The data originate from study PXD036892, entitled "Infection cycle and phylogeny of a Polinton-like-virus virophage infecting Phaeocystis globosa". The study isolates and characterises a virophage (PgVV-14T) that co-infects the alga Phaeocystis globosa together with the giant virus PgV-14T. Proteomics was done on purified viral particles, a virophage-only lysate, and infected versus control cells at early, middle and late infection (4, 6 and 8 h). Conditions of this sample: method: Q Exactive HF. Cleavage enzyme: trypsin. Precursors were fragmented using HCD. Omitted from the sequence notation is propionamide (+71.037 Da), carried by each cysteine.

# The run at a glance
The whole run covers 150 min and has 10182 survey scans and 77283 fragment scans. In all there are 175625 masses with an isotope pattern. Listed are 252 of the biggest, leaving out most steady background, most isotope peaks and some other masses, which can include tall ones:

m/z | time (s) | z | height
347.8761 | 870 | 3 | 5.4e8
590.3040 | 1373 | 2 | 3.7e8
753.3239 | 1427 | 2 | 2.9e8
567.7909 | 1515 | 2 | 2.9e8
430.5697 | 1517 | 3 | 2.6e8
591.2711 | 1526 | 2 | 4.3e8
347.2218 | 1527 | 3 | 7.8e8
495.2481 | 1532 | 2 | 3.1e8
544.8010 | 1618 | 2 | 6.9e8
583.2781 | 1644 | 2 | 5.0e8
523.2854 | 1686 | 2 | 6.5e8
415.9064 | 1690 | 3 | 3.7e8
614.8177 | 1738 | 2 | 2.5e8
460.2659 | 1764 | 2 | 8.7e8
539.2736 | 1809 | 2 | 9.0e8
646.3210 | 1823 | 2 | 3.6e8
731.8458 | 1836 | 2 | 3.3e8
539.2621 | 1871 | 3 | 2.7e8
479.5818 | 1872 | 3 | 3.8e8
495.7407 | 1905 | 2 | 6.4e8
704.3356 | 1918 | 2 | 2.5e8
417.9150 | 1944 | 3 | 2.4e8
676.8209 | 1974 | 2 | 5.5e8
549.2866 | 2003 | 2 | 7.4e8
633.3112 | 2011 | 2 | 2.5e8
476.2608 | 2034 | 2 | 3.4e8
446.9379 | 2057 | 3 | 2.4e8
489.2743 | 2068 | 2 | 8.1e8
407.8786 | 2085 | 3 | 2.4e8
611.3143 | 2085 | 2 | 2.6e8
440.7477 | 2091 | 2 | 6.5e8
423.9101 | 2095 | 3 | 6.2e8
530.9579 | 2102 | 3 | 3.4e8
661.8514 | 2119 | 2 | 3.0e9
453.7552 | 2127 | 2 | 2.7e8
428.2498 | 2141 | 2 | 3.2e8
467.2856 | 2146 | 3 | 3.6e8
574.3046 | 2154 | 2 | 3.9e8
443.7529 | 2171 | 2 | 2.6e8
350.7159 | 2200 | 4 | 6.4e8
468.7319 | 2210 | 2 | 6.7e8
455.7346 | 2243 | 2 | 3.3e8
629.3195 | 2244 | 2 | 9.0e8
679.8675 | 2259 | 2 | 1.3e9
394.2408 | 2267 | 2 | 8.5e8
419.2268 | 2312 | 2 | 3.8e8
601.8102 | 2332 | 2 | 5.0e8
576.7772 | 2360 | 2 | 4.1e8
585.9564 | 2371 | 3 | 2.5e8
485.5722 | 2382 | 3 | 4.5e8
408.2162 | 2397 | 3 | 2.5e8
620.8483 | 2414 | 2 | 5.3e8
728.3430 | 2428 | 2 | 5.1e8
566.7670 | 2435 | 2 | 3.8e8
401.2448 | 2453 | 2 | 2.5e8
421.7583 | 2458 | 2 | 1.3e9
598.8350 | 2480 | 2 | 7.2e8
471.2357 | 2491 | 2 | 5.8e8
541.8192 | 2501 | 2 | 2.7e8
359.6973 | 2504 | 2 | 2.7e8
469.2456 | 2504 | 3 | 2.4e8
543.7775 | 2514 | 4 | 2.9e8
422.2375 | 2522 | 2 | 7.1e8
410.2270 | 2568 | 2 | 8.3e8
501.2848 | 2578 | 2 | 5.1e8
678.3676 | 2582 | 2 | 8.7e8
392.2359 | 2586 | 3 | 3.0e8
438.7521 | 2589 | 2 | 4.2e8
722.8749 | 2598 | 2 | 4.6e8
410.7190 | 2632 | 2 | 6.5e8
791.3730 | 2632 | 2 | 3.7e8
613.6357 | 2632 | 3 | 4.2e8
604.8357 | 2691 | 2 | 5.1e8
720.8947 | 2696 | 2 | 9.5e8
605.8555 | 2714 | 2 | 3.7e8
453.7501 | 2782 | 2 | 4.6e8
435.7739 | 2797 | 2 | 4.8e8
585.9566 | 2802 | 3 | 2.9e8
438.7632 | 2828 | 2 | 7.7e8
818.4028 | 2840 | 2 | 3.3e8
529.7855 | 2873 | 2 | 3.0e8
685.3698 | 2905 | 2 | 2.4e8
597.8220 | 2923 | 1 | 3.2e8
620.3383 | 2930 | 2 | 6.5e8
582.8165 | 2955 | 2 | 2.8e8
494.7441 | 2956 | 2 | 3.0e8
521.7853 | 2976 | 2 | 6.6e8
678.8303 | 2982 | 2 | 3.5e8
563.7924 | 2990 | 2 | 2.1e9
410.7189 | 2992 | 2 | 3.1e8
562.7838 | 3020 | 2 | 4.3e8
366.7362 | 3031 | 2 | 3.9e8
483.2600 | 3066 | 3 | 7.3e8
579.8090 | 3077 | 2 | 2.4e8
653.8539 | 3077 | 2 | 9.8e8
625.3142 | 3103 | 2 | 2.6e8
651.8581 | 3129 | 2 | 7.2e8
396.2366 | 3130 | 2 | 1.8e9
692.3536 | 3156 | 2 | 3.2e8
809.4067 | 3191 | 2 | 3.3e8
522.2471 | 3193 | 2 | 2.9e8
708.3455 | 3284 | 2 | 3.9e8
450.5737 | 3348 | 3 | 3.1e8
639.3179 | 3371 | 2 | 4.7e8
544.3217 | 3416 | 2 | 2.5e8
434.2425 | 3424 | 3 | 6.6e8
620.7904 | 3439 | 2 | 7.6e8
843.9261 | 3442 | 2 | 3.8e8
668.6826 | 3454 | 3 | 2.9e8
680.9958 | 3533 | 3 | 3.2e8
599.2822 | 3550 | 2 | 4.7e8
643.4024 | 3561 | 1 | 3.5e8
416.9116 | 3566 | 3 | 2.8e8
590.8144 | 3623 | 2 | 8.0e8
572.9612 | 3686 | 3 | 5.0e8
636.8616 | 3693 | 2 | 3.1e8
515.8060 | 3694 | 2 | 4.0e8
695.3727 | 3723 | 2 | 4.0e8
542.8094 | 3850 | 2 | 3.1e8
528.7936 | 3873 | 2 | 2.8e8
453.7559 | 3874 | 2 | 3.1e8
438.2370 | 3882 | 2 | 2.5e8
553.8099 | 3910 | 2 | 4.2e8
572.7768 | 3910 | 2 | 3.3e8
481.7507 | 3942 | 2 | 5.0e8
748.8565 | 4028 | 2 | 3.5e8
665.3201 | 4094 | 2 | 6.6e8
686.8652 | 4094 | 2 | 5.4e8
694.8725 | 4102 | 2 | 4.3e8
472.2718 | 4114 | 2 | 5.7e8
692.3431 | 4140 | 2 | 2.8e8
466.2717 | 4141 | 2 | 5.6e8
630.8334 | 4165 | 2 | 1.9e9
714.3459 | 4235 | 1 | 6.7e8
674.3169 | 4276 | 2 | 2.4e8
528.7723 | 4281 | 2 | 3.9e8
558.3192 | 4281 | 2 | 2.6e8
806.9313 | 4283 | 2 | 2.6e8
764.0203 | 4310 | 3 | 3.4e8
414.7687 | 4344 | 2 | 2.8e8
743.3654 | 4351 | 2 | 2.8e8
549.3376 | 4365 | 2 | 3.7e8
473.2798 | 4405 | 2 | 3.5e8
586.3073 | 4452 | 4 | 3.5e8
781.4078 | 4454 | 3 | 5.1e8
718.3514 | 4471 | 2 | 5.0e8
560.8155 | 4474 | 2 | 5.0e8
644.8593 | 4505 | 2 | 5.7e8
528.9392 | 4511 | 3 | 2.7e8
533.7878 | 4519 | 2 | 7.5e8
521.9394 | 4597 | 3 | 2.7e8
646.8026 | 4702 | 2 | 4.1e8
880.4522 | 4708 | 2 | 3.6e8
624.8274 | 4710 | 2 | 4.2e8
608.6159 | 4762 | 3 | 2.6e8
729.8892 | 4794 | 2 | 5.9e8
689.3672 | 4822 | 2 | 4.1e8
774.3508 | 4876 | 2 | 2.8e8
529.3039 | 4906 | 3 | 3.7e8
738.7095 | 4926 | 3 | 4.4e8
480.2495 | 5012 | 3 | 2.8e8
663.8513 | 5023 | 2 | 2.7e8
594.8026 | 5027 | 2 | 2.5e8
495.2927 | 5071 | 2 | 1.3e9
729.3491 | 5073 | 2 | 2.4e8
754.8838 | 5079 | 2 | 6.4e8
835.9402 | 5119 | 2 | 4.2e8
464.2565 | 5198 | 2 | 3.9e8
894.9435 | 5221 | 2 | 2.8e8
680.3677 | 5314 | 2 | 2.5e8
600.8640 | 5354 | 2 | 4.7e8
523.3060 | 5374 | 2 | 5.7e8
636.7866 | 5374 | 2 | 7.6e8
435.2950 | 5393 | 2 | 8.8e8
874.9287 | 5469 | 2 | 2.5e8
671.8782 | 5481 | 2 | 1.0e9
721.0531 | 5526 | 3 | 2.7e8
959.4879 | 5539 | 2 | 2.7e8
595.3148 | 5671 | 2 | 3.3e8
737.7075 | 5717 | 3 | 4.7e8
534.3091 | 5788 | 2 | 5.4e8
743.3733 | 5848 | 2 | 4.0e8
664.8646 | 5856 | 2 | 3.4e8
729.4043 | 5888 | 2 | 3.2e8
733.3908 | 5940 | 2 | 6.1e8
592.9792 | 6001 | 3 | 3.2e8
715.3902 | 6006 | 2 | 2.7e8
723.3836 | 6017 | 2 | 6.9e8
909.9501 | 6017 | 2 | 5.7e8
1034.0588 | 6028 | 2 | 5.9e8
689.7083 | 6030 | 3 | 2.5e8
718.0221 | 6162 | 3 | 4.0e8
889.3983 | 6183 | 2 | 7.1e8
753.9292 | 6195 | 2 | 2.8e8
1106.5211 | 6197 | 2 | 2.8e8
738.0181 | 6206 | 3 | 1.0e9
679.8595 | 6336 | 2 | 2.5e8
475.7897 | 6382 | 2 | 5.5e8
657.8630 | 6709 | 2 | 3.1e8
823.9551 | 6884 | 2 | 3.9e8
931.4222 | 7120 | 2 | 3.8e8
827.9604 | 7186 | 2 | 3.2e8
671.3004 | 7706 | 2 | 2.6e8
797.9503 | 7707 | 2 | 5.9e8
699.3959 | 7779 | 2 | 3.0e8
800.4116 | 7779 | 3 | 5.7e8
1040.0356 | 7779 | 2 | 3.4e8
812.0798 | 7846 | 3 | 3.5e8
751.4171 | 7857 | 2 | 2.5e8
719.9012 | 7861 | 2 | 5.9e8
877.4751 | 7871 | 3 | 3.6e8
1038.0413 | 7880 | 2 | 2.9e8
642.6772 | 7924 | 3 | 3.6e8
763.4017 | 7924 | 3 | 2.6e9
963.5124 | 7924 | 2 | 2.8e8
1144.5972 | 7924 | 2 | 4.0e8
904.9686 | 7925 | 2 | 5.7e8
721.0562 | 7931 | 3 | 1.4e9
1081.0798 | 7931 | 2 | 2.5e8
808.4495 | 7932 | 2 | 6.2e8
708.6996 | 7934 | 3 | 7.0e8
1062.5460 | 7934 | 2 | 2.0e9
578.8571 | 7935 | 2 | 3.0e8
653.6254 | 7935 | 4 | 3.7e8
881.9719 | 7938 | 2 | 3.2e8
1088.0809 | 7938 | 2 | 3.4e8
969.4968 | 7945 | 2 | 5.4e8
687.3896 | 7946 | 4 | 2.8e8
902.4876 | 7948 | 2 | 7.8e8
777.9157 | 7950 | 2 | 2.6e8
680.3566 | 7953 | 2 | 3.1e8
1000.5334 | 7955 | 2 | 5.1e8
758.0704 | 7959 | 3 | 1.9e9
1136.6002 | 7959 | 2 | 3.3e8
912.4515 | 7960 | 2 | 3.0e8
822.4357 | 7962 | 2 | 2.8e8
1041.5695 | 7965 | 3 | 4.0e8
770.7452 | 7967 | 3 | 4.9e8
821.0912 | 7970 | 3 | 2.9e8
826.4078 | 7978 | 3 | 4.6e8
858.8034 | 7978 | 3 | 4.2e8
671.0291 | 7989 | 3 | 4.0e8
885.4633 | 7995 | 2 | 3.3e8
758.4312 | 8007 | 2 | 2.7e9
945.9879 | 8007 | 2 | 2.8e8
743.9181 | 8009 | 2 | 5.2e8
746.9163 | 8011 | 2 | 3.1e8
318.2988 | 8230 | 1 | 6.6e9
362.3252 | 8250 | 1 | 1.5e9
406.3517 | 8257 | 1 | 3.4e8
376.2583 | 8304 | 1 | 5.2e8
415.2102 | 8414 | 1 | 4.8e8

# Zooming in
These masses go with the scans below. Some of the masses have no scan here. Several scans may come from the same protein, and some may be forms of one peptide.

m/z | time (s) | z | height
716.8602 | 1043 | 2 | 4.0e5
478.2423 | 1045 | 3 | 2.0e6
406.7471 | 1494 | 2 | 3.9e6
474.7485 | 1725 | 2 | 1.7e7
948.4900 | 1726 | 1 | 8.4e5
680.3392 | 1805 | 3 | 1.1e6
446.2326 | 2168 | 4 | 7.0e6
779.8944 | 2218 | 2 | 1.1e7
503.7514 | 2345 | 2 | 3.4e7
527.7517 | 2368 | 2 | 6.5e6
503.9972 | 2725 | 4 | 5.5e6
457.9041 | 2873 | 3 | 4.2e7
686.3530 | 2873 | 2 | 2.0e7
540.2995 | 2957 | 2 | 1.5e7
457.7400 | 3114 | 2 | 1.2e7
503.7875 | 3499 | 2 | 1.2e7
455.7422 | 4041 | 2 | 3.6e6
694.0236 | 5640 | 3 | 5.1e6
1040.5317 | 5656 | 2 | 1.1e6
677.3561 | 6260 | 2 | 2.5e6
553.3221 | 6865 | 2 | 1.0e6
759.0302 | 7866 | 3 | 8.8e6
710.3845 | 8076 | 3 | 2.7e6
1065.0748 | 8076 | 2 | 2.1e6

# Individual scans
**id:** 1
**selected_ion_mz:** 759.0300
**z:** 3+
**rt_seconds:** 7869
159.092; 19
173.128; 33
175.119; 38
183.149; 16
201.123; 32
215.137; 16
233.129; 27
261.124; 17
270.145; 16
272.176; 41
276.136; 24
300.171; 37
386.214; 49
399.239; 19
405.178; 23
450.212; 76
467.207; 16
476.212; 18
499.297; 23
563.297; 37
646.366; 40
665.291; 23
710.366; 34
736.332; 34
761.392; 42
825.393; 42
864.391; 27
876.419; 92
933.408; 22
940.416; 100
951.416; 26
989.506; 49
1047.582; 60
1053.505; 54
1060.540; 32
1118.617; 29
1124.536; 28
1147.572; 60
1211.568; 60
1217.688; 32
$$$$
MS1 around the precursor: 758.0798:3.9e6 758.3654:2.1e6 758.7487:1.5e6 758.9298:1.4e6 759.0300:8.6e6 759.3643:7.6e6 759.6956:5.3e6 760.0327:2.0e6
Suggested sequence: M(+15.99)KEPYAQSISAIDDFLGAM(+15.99)R [99%]
From: tRNA-binding domain-containing protein (PANT1444_LOCUS18764, A0A7S0I019, Phaeocystis antarctica)
Fragment matches:
| m/z | ion |
|---|---|
| 173.128 | SI-CO internal |
| 175.119 | y1 |
| 201.123 | SI internal |
| 233.129 | PY-CO internal |
| 261.124 | PY internal |
| 276.136 | b2 |
| 386.214 | y4-CH4SO |
| 405.178 | b3 |
| 450.212 | y4 |
| 467.207 | b8-H2O^2 |
| 476.212 | b8^2 |
| 499.297 | y5-CH4SO |
| 563.297 | y5 |
| 646.366 | y6-CH4SO |
| 665.291 | b5 |
| 710.366 | y6 |
| 736.332 | b6 |
| 761.392 | y7-CH4SO |
| 825.393 | y7 |
| 864.391 | b7 |
| 876.419 | y8-CH4SO |
| 933.408 | b8-H2O |
| 940.416 | y8 |
| 951.416 | b8 |
| 989.506 | y9-CH4SO |
| 1053.505 | y9 |
| 1060.540 | y10-CH4SO |
| 1124.536 | y10 |
| 1147.572 | y11-CH4SO |
| 1211.568 | y11 |

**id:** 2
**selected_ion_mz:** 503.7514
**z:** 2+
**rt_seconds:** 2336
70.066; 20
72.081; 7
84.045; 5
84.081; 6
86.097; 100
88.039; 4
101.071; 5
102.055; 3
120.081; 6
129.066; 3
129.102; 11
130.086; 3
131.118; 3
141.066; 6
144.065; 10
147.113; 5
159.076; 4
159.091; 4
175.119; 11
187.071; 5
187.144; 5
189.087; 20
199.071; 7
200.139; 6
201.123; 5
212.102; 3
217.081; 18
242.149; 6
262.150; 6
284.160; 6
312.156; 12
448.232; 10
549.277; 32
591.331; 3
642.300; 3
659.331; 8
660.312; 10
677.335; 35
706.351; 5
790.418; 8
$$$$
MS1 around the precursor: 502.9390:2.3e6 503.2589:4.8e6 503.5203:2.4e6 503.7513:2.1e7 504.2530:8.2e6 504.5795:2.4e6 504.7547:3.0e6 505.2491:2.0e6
Suggested sequence: DTIQTWSR [99%]
From: Small ribosomal subunit protein uS19c (rps19, G9FI67, Phaeocystis antarctica)
Fragment matches:
| m/z | ion |
|---|---|
| 84.045 | imm(Q-NH3) |
| 86.097 | imm(L/I) |
| 88.039 | a1 |
| 101.071 | imm(Q) |
| 159.091 | imm(W) |
| 175.119 | y1 |
| 189.087 | a2 |
| 199.071 | b2-H2O |
| 217.081 | b2 |
| 242.149 | IQ internal |
| 262.150 | y2 |
| 312.156 | b3-H2O |
| 448.232 | y3 |
| 549.277 | y4 |
| 659.331 | y5-H2O |
| 660.312 | y5-NH3 |
| 677.335 | y5 |
| 790.418 | y6 |

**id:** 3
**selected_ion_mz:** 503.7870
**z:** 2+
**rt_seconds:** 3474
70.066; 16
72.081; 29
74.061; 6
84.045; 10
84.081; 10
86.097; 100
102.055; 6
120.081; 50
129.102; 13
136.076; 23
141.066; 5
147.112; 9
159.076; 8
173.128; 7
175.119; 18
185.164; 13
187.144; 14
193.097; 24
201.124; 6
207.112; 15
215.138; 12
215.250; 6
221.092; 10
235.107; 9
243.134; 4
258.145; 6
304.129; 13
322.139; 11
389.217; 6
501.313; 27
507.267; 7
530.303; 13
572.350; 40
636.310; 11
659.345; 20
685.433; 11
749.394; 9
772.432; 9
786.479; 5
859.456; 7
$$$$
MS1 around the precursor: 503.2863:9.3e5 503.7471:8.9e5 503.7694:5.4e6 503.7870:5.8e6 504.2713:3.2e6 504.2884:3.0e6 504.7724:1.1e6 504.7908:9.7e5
Suggested sequence: GYTLAGAVVR [99%]
From: GrpE protein homolog (PANT1444_LOCUS14108, A0A7S0HRU9, Phaeocystis antarctica)
Fragment matches:
| m/z | ion |
|---|---|
| 72.081 | imm(V) |
| 74.061 | imm(T) |
| 86.097 | imm(L/I) |
| 136.076 | imm(Y) |
| 175.119 | y1 |
| 187.144 | TL-CO internal |
| 193.097 | a2 |
| 215.138 | TL internal |
| 221.092 | b2 |
| 304.129 | b3-H2O |
| 322.139 | b3 |
| 501.313 | y5 |
| 572.350 | y6 |
| 685.433 | y7 |
| 786.479 | y8 |

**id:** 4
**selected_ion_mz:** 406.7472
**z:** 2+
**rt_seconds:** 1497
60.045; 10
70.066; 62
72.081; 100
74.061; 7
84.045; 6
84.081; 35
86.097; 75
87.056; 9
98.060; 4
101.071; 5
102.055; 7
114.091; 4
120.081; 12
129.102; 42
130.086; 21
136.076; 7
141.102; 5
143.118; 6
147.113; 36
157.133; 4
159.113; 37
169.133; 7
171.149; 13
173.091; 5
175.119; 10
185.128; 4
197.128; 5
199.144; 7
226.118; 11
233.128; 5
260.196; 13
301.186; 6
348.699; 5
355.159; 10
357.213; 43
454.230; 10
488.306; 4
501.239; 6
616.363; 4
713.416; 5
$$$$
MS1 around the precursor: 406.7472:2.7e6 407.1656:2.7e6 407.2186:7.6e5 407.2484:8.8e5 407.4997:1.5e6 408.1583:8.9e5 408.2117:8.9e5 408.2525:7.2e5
Suggested sequence: VPQEVLK [99%]
From: Mitochondrial carrier protein (PANT1444_LOCUS5115, A0A7S0E9M4, Phaeocystis antarctica)
Fragment matches:
| m/z | ion |
|---|---|
| 70.066 | imm(P) |
| 72.081 | imm(V) |
| 84.045 | imm(E-H2O) |
| 84.081 | imm(K-NH3) |
| 86.097 | imm(L/I) |
| 101.071 | imm(Q) |
| 102.055 | imm(E) |
| 129.102 | y1-H2O |
| 130.086 | y1-NH3 |
| 147.113 | y1 |
| 169.133 | a2 |
| 197.128 | b2 |
| 226.118 | PQ internal |
| 260.196 | y2 |
| 348.699 | y6-NH3^2 |
| 355.159 | PQE internal |
| 357.213 | y6^2 |
| 454.230 | b4 |
| 488.306 | y4 |
| 616.363 | y5 |
| 713.416 | y6 |

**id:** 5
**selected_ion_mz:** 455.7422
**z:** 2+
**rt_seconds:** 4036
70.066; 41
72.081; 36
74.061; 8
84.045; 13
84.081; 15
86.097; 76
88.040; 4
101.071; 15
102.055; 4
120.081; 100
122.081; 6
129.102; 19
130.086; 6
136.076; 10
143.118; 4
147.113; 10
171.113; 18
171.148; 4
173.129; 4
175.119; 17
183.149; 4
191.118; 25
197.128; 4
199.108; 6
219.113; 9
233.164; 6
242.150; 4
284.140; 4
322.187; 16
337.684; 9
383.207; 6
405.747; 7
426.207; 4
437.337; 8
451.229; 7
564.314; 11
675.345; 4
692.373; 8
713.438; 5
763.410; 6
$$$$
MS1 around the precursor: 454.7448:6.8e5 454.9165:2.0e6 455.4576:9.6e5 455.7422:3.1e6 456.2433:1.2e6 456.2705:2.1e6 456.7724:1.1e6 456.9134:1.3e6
Suggested sequence: FAQLEFR [99%]
From: Suppressor of forked domain-containing protein (PANT1444_LOCUS539, A0A7S0H8H6, Phaeocystis antarctica)
Fragment matches:
| m/z | ion |
|---|---|
| 84.045 | imm(E-H2O) |
| 86.097 | imm(L/I) |
| 101.071 | imm(Q) |
| 102.055 | imm(E) |
| 120.081 | imm(F) |
| 175.119 | y1 |
| 191.118 | a2 |
| 219.113 | b2 |
| 242.150 | QL internal |
| 322.187 | y2 |
| 337.684 | y5-H2O^2 |
| 451.229 | y3 |
| 564.314 | y4 |
| 675.345 | y5-NH3 |
| 692.373 | y5 |
| 763.410 | y6 |

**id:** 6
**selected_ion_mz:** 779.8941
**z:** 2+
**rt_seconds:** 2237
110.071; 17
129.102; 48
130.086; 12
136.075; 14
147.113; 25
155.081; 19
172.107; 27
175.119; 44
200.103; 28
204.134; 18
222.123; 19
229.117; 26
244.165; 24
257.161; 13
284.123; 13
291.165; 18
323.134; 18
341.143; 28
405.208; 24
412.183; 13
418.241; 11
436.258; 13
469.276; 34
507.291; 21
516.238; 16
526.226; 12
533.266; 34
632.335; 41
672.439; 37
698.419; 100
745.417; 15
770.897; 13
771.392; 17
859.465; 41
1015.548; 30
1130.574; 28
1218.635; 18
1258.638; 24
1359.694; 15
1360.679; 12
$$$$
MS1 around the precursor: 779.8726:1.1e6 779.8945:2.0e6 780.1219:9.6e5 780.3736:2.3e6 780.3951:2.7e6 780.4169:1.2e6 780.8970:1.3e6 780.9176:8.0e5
Suggested sequence: QATGADGVNIVQNSGK [99%]
From: tRNA-binding domain-containing protein (PANT1444_LOCUS18764, A0A7S0I019, Phaeocystis antarctica)
Fragment matches:
| m/z | ion |
|---|---|
| 129.102 | y1-H2O |
| 130.086 | y1-NH3 |
| 147.113 | y1 |
| 172.107 | a2 |
| 200.103 | b2 |
| 204.134 | y2 |
| 284.123 | b3-NH3 |
| 291.165 | y3 |
| 341.143 | b4-NH3 |
| 405.208 | y4 |
| 412.183 | b5-NH3 |
| 516.238 | y5-NH3 |
| 526.226 | b6-H2O |
| 533.266 | y5 |
| 632.335 | y6 |
| 745.417 | y7 |
| 770.897 | prec-H2O^2 |
| 771.392 | prec-H2O^2 isotope |
| 859.465 | y8 |
| 1015.548 | y10 |
| 1130.574 | y11 |
| 1258.638 | y13 |
| 1359.694 | y14 |

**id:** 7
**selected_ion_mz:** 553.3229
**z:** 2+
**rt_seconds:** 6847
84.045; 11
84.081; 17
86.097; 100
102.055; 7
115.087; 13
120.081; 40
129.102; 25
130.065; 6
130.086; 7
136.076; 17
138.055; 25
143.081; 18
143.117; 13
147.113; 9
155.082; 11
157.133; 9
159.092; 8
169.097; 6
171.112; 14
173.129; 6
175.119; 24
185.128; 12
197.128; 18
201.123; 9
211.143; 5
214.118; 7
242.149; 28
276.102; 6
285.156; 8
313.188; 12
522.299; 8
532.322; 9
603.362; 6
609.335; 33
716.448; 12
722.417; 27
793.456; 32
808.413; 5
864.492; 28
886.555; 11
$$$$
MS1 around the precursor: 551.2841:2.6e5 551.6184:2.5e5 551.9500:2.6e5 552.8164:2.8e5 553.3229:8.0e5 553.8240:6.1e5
Suggested sequence: AM(+15.99)GLLAPLFR with an M+1 precursor [75%]
From: Uncharacterized protein (PANT1444_LOCUS18992, A0A6T7TTI3, Phaeocystis antarctica), if the peptide is right
Fragment matches:
| m/z | ion |
|---|---|
| 86.097 | imm(L/I) |
| 120.081 | imm(F) |
| 155.082 | b2-CH4SO |
| 175.119 | y1 |
| 276.102 | b3 |
| 532.322 | y4 |
| 603.362 | y5 |
| 716.448 | y6 |
| 886.555 | y8 |

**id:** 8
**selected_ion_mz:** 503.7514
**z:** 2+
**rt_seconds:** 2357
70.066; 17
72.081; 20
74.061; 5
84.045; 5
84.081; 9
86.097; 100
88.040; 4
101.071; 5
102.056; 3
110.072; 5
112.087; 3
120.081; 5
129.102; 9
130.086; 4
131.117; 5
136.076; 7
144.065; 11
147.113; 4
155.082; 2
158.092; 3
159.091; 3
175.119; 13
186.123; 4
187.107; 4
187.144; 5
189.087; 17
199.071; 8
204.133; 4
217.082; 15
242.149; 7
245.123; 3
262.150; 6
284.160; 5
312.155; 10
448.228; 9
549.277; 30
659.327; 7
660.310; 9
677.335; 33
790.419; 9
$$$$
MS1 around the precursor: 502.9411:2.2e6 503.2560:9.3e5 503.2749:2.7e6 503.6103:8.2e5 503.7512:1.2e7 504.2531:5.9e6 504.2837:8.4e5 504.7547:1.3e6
The same precursor as scan 2 and at about the same time. Shared peaks include that scan's b2, y1, y2, y3, y4, y5 and y6.
Suggested sequence: DTIQTWSR [99%]
From: Small ribosomal subunit protein uS19c (rps19, G9FI67, Phaeocystis antarctica)
Fragment matches:
| m/z | ion |
|---|---|
| 74.061 | imm(T) |
| 84.045 | imm(Q-NH3) |
| 86.097 | imm(L/I) |
| 88.040 | a1 |
| 101.071 | imm(Q) |
| 112.087 | imm(R-NH3) |
| 158.092 | y1-NH3 |
| 159.091 | imm(W) |
| 175.119 | y1 |
| 189.087 | a2 |
| 199.071 | b2-H2O |
| 217.082 | b2 |
| 242.149 | IQ internal |
| 245.123 | y2-NH3 |
| 262.150 | y2 |
| 312.155 | b3-H2O |
| 448.228 | y3 |
| 549.277 | y4 |
| 659.327 | y5-H2O |
| 660.310 | y5-NH3 |
| 677.335 | y5 |
| 790.419 | y6 |

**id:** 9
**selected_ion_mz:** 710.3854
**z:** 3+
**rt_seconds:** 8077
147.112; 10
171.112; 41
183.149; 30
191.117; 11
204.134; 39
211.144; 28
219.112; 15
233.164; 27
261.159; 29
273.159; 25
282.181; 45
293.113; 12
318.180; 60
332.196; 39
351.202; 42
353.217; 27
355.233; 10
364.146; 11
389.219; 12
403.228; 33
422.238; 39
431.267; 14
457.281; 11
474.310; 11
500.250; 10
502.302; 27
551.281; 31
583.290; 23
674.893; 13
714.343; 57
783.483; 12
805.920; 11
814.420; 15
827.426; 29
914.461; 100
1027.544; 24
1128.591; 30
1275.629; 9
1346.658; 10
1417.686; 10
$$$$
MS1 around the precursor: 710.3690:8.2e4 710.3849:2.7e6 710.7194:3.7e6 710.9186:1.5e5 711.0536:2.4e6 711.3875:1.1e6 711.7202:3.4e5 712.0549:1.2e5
Suggested sequence: unidentified

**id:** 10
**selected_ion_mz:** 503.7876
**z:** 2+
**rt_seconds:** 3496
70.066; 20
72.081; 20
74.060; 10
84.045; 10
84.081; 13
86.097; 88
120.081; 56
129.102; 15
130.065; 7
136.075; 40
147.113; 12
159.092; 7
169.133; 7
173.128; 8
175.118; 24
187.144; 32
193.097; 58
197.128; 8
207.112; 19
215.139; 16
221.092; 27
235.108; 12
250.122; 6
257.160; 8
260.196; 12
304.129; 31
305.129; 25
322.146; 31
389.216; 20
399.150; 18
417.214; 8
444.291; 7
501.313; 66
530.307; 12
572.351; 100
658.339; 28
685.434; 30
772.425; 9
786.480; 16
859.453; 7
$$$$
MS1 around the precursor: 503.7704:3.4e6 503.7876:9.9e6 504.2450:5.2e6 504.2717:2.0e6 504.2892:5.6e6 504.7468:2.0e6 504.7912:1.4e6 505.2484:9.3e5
Same precursor as scan 3 and at about the same time. Shared peaks include scan 3's b2, y1, y5, y6, y7 and y8.
Suggested sequence: GYTLAGAVVR [99%]
From: GrpE protein homolog (PANT1444_LOCUS14108, A0A7S0HRU9, Phaeocystis antarctica)
Fragment matches:
| m/z | ion |
|---|---|
| 72.081 | imm(V) |
| 74.060 | imm(T) |
| 86.097 | imm(L/I) |
| 136.075 | imm(Y) |
| 175.118 | y1 |
| 187.144 | TL-CO internal |
| 193.097 | a2 |
| 197.128 | TL-H2O internal |
| 215.139 | TL internal |
| 221.092 | b2 |
| 257.160 | y2-NH3 |
| 304.129 | b3-H2O |
| 417.214 | b4-H2O |
| 444.291 | y4 |
| 501.313 | y5 |
| 572.351 | y6 |
| 685.434 | y7 |
| 786.480 | y8 |

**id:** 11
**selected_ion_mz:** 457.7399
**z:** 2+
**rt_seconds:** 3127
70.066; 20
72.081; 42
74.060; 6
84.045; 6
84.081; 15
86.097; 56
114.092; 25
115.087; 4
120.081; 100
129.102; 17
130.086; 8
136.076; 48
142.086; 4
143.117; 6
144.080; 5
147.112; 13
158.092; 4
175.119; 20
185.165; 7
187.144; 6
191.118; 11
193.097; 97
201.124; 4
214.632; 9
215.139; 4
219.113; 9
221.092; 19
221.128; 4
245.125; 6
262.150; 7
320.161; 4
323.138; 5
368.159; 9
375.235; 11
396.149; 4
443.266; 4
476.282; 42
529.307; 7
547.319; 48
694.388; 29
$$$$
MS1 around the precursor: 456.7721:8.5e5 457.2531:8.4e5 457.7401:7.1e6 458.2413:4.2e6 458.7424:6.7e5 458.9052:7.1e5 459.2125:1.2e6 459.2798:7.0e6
Suggested sequence: GYFATISR [99%]
From: Mitochondrial carrier protein (PANT1444_LOCUS5115, A0A7S0E9M4, Phaeocystis antarctica)
Fragment matches:
| m/z | ion |
|---|---|
| 74.060 | imm(T) |
| 86.097 | imm(L/I) |
| 120.081 | imm(F) |
| 136.076 | imm(Y) |
| 158.092 | y1-NH3 |
| 175.119 | y1 |
| 187.144 | TI-CO internal |
| 191.118 | FA-CO internal |
| 193.097 | a2 |
| 201.124 | IS internal |
| 215.139 | TI internal |
| 219.113 | FA internal |
| 221.092 | b2 |
| 245.125 | y2-NH3 |
| 262.150 | y2 |
| 320.161 | FAT internal |
| 368.159 | b3 |
| 375.235 | y3 |
| 476.282 | y4 |
| 529.307 | y5-H2O |
| 547.319 | y5 |
| 694.388 | y6 |

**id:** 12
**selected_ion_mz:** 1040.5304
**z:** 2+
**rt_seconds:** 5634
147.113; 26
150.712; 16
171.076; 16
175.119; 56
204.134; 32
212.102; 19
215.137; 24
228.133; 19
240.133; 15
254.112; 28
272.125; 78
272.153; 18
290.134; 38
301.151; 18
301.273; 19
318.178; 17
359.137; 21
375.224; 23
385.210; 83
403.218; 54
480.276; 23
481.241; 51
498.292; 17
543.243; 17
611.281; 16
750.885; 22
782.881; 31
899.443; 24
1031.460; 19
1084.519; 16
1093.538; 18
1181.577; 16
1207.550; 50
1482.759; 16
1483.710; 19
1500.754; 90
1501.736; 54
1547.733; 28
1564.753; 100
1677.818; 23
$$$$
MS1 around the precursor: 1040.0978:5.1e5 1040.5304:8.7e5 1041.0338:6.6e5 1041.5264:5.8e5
Suggested sequence: TSTILPNM(+15.99)IGHTFAVYNGK [99%]
From: Small ribosomal subunit protein uS19c (rps19, G9FI67, Phaeocystis antarctica)
Fragment matches:
| m/z | ion |
|---|---|
| 147.113 | y1 |
| 171.076 | b2-H2O |
| 204.134 | y2 |
| 212.102 | PN internal |
| 215.137 | TI internal |
| 272.125 | b3-H2O |
| 290.134 | b3 |
| 301.151 | y3-NH3 |
| 318.178 | y3 |
| 359.137 | PNM(+15.99) internal |
| 375.224 | a4 |
| 385.210 | b4-H2O |
| 403.218 | b4 |
| 481.241 | y4 |
| 498.292 | b5-H2O |
| 750.885 | b14^2 |
| 782.881 | y14^2 |
| 1093.538 | y10 |
| 1482.759 | b14-H2O |
| 1483.710 | b14-NH3 |
| 1500.754 | b14 |
| 1547.733 | y14-NH3 |
| 1564.753 | y14 |
| 1677.818 | y15 |

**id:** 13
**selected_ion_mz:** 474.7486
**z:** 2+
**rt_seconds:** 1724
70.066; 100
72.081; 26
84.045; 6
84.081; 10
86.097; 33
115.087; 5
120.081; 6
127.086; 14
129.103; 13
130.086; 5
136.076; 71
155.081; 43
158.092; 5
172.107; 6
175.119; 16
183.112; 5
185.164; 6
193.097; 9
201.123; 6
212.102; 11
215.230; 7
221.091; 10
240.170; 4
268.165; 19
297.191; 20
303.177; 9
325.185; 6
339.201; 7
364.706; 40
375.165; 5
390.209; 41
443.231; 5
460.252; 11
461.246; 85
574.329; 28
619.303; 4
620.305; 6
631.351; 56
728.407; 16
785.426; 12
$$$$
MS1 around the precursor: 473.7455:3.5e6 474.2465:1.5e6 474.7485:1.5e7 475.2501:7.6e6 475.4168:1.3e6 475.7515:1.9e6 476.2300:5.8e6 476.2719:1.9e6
Suggested sequence: YGPGLASAGR [99%]
From: Uncharacterized protein (PANT1444_LOCUS11081, A0A7S0ENH1, Phaeocystis antarctica)
Fragment matches:
| m/z | ion |
|---|---|
| 70.066 | imm(P) |
| 86.097 | imm(L/I) |
| 127.086 | GP-CO internal |
| 136.076 | imm(Y) |
| 155.081 | GP internal |
| 158.092 | y1-NH3 |
| 175.119 | y1 |
| 193.097 | a2 |
| 212.102 | GPG internal |
| 221.091 | b2 |
| 268.165 | PGL internal |
| 303.177 | y3 |
| 325.185 | GPGL internal |
| 339.201 | PGLA internal |
| 364.706 | y8^2 |
| 375.165 | b4 |
| 390.209 | y4 |
| 443.231 | y5-H2O |
| 461.246 | y5 |
| 574.329 | y6 |
| 631.351 | y7 |
| 728.407 | y8 |
| 785.426 | y9 |

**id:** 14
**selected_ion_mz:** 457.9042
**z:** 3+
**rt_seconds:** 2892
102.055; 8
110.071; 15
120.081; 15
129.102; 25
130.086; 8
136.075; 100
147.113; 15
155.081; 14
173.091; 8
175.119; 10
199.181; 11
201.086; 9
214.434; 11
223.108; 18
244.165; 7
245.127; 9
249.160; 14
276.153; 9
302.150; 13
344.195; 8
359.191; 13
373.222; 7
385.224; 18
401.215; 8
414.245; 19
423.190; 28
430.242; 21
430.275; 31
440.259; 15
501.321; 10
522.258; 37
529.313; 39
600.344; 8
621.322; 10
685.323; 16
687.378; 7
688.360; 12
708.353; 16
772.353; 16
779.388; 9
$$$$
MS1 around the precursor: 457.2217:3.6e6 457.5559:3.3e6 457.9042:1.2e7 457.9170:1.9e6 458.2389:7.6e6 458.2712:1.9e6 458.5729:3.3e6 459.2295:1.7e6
Suggested sequence: KGPFVASYVM(+15.99)EK [99%]
From: Small ribosomal subunit protein uS19c (rps19, G9FI67, Phaeocystis antarctica)
Fragment matches:
| m/z | ion |
|---|---|
| 102.055 | imm(E) |
| 120.081 | imm(F) |
| 129.102 | y1-H2O |
| 130.086 | y1-NH3 |
| 136.075 | imm(Y) |
| 147.113 | y1 |
| 155.081 | GP internal |
| 245.127 | PF internal |
| 276.153 | y2 |
| 302.150 | GPF internal |
| 344.195 | b7^2 |
| 359.191 | y3-CH4SO |
| 401.215 | GPFV internal |
| 423.190 | y3 |
| 430.242 | b4 |
| 501.321 | a5 |
| 522.258 | y4 |
| 529.313 | b5 |
| 600.344 | b6 |
| 621.322 | y5-CH4SO |
| 685.323 | y5 |
| 687.378 | b7 |
| 708.353 | y6-CH4SO |
| 772.353 | y6 |
| 779.388 | y7-CH4SO |

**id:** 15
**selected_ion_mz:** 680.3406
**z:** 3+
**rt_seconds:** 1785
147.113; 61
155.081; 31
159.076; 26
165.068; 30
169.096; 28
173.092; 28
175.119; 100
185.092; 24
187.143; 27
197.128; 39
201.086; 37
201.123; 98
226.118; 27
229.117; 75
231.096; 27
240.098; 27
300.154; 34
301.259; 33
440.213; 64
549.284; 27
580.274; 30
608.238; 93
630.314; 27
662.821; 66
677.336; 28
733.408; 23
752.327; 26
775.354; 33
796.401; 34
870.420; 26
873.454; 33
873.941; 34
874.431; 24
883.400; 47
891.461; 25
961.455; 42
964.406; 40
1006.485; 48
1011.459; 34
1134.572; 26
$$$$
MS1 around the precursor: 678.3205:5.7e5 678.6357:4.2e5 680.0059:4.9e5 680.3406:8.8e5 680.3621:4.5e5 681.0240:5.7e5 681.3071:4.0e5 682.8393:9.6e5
Suggested sequence: VEAM(+15.99)NASGKKDTIQTWSR with an M+1 precursor [99%]
From: Small ribosomal subunit protein uS19c (rps19, G9FI67, Phaeocystis antarctica)
Fragment matches:
| m/z | ion |
|---|---|
| 175.119 | y1 |
| 201.123 | a2 |
| 229.117 | b2 |
| 300.154 | b3 |
| 549.284 | y4 |
| 677.336 | y5 |
| 796.401 | y14^2 |
| 873.454 | y7-H2O |
| 874.431 | y7-NH3 |
| 891.461 | y7 |
| 961.455 | y17-NH3^2 |
| 1006.485 | y8 |
| 1134.572 | y9 |

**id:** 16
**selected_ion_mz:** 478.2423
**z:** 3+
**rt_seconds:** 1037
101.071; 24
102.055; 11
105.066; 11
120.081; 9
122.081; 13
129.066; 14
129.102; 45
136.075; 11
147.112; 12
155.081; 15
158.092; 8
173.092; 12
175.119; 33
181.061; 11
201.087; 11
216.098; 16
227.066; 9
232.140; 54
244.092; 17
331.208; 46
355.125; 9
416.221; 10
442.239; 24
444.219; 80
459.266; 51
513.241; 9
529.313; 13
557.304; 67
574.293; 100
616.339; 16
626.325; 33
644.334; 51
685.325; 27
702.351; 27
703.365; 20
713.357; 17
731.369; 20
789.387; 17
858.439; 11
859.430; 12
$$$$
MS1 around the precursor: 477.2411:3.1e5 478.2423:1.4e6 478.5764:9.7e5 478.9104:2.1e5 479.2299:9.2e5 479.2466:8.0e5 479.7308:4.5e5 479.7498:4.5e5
Suggested sequence: SRAELSSQDQVGR [99%]
From: GrpE protein homolog (PANT1444_LOCUS14108, A0A7S0HRU9, Phaeocystis antarctica)
Fragment matches:
| m/z | ion |
|---|---|
| 101.071 | imm(Q) |
| 102.055 | imm(E) |
| 158.092 | b3^2 |
| 173.092 | AE-CO internal |
| 175.119 | y1 |
| 201.087 | AE internal |
| 216.098 | SQ internal |
| 232.140 | y2 |
| 244.092 | QD internal |
| 331.208 | y3 |
| 442.239 | y4-NH3 |
| 444.219 | b4 |
| 459.266 | y4 |
| 557.304 | b5 |
| 574.293 | y5 |
| 616.339 | a6 |
| 626.325 | b6-H2O |
| 644.334 | b6 |
| 685.325 | y6-NH3 |
| 702.351 | y6 |
| 713.357 | b7-H2O |
| 731.369 | b7 |
| 789.387 | y7 |
| 859.430 | b8 |

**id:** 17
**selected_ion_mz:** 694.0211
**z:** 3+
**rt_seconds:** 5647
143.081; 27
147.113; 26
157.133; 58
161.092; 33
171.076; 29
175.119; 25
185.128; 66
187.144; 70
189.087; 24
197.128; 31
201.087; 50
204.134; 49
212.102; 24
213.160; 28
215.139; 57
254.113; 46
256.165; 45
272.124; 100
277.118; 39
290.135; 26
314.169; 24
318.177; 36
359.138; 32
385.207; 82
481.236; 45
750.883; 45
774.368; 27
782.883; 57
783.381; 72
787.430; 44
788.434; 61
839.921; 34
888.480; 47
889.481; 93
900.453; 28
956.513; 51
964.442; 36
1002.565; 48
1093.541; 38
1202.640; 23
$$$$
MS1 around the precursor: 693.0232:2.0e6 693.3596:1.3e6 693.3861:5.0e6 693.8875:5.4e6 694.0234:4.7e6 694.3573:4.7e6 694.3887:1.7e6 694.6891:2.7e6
Same neutral mass as scan 12, at another charge and at about the same time. Recurring here: that scan's b3, b14^2, y1, y2, y3, y4, y10 and y14^2.
Suggested sequence: TSTILPNM(+15.99)IGHTFAVYNGK [99%]
From: Small ribosomal subunit protein uS19c (rps19, G9FI67, Phaeocystis antarctica)
Fragment matches:
| m/z | ion |
|---|---|
| 147.113 | y1 |
| 161.092 | a2 |
| 171.076 | b2-H2O |
| 189.087 | b2 |
| 204.134 | y2 |
| 272.124 | b3-H2O |
| 290.135 | b3 |
| 318.177 | y3 |
| 359.138 | PNM(+15.99) internal |
| 385.207 | b4-H2O |
| 481.236 | y4 |
| 750.883 | b14^2 |
| 774.368 | y14-NH3^2 |
| 782.883 | y14^2 |
| 783.381 | y14^2 isotope |
| 1093.541 | y10 |

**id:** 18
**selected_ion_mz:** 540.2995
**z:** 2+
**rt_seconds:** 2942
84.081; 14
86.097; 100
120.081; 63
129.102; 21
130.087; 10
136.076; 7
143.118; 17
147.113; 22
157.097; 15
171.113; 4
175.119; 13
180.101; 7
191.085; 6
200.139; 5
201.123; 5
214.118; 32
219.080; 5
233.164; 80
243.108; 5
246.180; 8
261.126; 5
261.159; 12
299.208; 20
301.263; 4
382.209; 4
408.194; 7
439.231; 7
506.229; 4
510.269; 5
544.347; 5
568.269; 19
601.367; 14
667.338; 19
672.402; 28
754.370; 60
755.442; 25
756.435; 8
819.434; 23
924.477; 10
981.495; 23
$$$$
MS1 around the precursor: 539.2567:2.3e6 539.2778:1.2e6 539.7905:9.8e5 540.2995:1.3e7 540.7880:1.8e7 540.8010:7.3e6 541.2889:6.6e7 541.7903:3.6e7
Suggested sequence: FIM(+15.99)AGGQLVK [99%]
From: Rab GDP dissociation inhibitor (PANT1444_LOCUS17475, A0A7S0HWU8, Phaeocystis antarctica)
Fragment matches:
| m/z | ion |
|---|---|
| 84.081 | imm(K-NH3) |
| 86.097 | imm(L/I) |
| 120.081 | imm(F) |
| 129.102 | y1-H2O |
| 130.087 | y1-NH3 |
| 147.113 | y1 |
| 191.085 | M(+15.99)A-CO internal |
| 219.080 | M(+15.99)A internal |
| 233.164 | a2 |
| 243.108 | GGQ internal |
| 246.180 | y2 |
| 261.126 | IM(+15.99) internal |
| 261.159 | b2 |
| 408.194 | b3 |
| 544.347 | y5 |
| 601.367 | y6 |
| 672.402 | y7 |
| 755.442 | y8-CH4SO |
| 819.434 | y8 |

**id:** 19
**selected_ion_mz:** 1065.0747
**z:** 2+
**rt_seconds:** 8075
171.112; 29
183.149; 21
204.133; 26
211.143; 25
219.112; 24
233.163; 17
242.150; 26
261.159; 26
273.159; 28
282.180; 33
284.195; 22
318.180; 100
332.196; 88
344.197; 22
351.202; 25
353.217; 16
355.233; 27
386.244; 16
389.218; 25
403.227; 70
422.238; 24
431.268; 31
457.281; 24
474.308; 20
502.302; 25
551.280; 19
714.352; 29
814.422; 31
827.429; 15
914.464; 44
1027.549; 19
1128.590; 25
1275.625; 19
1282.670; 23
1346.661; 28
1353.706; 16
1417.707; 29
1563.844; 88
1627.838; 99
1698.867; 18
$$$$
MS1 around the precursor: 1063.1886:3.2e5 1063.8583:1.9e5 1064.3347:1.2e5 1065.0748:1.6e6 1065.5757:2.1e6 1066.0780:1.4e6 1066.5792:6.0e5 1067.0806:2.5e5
Suggested sequence: VAFLAPLAAM(+15.99)TLSLYE(+14.02)GFGK [35%]
From: Mitochondrial carrier protein (PANT1444_LOCUS5115, A0A7S0E9M4, Phaeocystis antarctica), if the peptide is right
Fragment matches:
| m/z | ion |
|---|---|
| 171.112 | b2 |
| 183.149 | PL-CO internal |
| 204.133 | y2 |
| 211.143 | PL internal |
| 219.112 | AF internal |
| 233.163 | FL-CO internal |
| 261.159 | FL internal |
| 282.180 | LAP internal |
| 318.180 | b3 |
| 332.196 | AFL internal |
| 351.202 | y3 |
| 353.217 | APLA internal |
| 431.268 | b4 |
| 474.308 | a5 |
| 502.302 | b5 |
| 551.280 | y5 |
| 714.352 | y6 |
| 814.422 | y15^2 |
| 827.429 | y7 |
| 914.464 | y8 |
| 1027.549 | y9 |
| 1128.590 | y10 |
| 1275.625 | y11 |
| 1282.670 | y12-CH4SO |
| 1346.661 | y12 |
| 1353.706 | y13-CH4SO |
| 1417.707 | y13 |
| 1563.844 | y15-CH4SO |
| 1627.838 | y15 |
| 1698.867 | y16 |

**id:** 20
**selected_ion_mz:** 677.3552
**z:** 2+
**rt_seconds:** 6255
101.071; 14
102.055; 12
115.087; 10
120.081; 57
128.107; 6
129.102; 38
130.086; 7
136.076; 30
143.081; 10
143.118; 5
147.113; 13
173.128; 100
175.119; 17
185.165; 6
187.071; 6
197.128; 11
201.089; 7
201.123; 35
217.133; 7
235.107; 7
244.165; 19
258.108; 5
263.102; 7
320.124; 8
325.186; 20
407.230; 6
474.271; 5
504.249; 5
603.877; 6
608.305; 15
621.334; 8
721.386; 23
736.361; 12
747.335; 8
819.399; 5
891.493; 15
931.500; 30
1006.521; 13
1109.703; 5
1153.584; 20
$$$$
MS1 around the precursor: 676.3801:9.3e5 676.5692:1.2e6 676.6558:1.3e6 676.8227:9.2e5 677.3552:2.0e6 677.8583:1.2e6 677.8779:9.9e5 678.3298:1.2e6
Suggested sequence: TVFDGILSNYPK [99%]
From: Suppressor of forked domain-containing protein (PANT1444_LOCUS539, A0A7S0H8H6, Phaeocystis antarctica)
Fragment matches:
| m/z | ion |
|---|---|
| 120.081 | imm(F) |
| 129.102 | y1-H2O |
| 130.086 | y1-NH3 |
| 136.076 | imm(Y) |
| 147.113 | y1 |
| 173.128 | a2 |
| 201.123 | b2 |
| 235.107 | FD-CO internal |
| 244.165 | y2 |
| 263.102 | FD internal |
| 320.124 | FDG internal |
| 407.230 | y3 |
| 504.249 | y4-NH3 |
| 608.305 | y5 |
| 721.386 | y6 |
| 891.493 | y8 |
| 1006.521 | y9 |
| 1153.584 | y10 |

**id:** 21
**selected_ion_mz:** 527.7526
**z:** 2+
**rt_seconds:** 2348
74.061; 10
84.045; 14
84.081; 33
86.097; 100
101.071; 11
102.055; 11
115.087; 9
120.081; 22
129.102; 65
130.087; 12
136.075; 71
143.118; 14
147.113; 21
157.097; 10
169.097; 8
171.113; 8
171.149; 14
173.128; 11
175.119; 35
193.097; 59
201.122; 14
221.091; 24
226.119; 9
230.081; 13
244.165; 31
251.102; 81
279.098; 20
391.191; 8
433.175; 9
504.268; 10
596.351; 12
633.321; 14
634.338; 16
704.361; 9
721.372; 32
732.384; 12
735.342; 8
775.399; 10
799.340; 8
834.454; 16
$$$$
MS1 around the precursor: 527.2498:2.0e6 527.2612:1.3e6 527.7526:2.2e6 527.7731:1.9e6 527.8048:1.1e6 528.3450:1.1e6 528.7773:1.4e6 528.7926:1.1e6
Suggested sequence: DYAVDM(+15.99)VPK with an M+1 precursor [70%]
From: Rab GDP dissociation inhibitor (PANT1444_LOCUS17475, A0A7S0HWU8, Phaeocystis antarctica), if the peptide is right
Fragment matches:
| m/z | ion |
|---|---|
| 84.081 | imm(K-NH3) |
| 129.102 | y1-H2O |
| 130.087 | y1-NH3 |
| 136.075 | imm(Y) |
| 147.113 | y1 |
| 244.165 | y2 |
| 251.102 | a2 |
| 279.098 | b2 |
| 433.175 | AVDM(+15.99) internal |
| 704.361 | y6 |
| 775.399 | y7 |

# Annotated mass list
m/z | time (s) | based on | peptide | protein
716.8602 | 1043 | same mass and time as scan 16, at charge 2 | SRAELSSQDQVGR | GrpE protein homolog (A0A7S0HRU9)
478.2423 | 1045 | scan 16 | SRAELSSQDQVGR | GrpE protein homolog (A0A7S0HRU9)
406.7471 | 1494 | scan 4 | VPQEVLK | Mitochondrial carrier protein (A0A7S0E9M4)
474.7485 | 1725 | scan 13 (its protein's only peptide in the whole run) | YGPGLASAGR | Uncharacterized protein (A0A7S0ENH1) (rests on one peptide)
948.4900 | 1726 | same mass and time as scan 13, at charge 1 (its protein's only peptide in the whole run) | YGPGLASAGR | Uncharacterized protein (A0A7S0ENH1) (rests on one peptide)
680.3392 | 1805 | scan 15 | VEAM(+15.99)NASGKKDTIQTWSR with an M+1 precursor | rps19
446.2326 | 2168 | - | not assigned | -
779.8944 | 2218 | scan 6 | QATGADGVNIVQNSGK | tRNA-binding domain-containing protein (A0A7S0I019)
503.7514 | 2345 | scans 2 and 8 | DTIQTWSR | rps19
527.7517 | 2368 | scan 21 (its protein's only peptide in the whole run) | DYAVDM(+15.99)VPK with an M+1 precursor (uncertain) | Rab GDP dissociation inhibitor (A0A7S0HWU8), if the peptide is right (rests on one peptide)
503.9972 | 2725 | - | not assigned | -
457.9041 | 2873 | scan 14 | KGPFVASYVM(+15.99)EK | rps19
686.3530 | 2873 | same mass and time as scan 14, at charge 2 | KGPFVASYVM(+15.99)EK | rps19
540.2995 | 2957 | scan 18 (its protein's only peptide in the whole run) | FIM(+15.99)AGGQLVK | Rab GDP dissociation inhibitor (A0A7S0HWU8) (rests on one peptide)
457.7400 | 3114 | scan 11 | GYFATISR | Mitochondrial carrier protein (A0A7S0E9M4)
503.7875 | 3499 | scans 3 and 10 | GYTLAGAVVR | GrpE protein homolog (A0A7S0HRU9)
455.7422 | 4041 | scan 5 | FAQLEFR | Suppressor of forked domain-containing protein (A0A7S0H8H6)
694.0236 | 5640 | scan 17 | TSTILPNM(+15.99)IGHTFAVYNGK | rps19
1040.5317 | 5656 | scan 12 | TSTILPNM(+15.99)IGHTFAVYNGK | rps19
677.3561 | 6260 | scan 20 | TVFDGILSNYPK | Suppressor of forked domain-containing protein (A0A7S0H8H6)
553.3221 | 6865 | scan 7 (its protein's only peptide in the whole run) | AM(+15.99)GLLAPLFR with an M+1 precursor (uncertain) | Uncharacterized protein (A0A6T7TTI3), if the peptide is right (rests on one peptide)
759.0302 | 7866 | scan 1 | M(+15.99)KEPYAQSISAIDDFLGAM(+15.99)R | tRNA-binding domain-containing protein (A0A7S0I019)
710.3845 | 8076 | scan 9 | not assigned | -
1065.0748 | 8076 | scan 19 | VAFLAPLAAM(+15.99)TLSLYE(+14.02)GFGK (only a guess) | Mitochondrial carrier protein (A0A7S0E9M4), if the peptide is right

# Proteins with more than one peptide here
- Scans 1 and 6: 2 peptides of tRNA-binding domain-containing protein (PANT1444_LOCUS18764, A0A7S0I019, Phaeocystis antarctica). These scans cover residues 92-107 and 153-172 of its 415 residues.
- Scans 2, 8, 12, 14, 15 and 17: 4 peptides of Small ribosomal subunit protein uS19c (rps19, G9FI67, Phaeocystis antarctica). These scans cover residues 7-55 of its 92 residues.
- Scans 3, 10 and 16: 2 peptides of GrpE protein homolog (PANT1444_LOCUS14108, A0A7S0HRU9, Phaeocystis antarctica). These scans cover residues 140-152 and 240-249 of its 286 residues.
- Scans 4 and 11: 2 peptides of Mitochondrial carrier protein (PANT1444_LOCUS5115, A0A7S0E9M4, Phaeocystis antarctica). These scans cover residues 139-145 and 175-182 of its 305 residues. Scan 19 may belong here too.
- Scans 5 and 20: 2 peptides of Suppressor of forked domain-containing protein (PANT1444_LOCUS539, A0A7S0H8H6, Phaeocystis antarctica). These scans cover residues 63-69 and 78-89 of its 160 residues.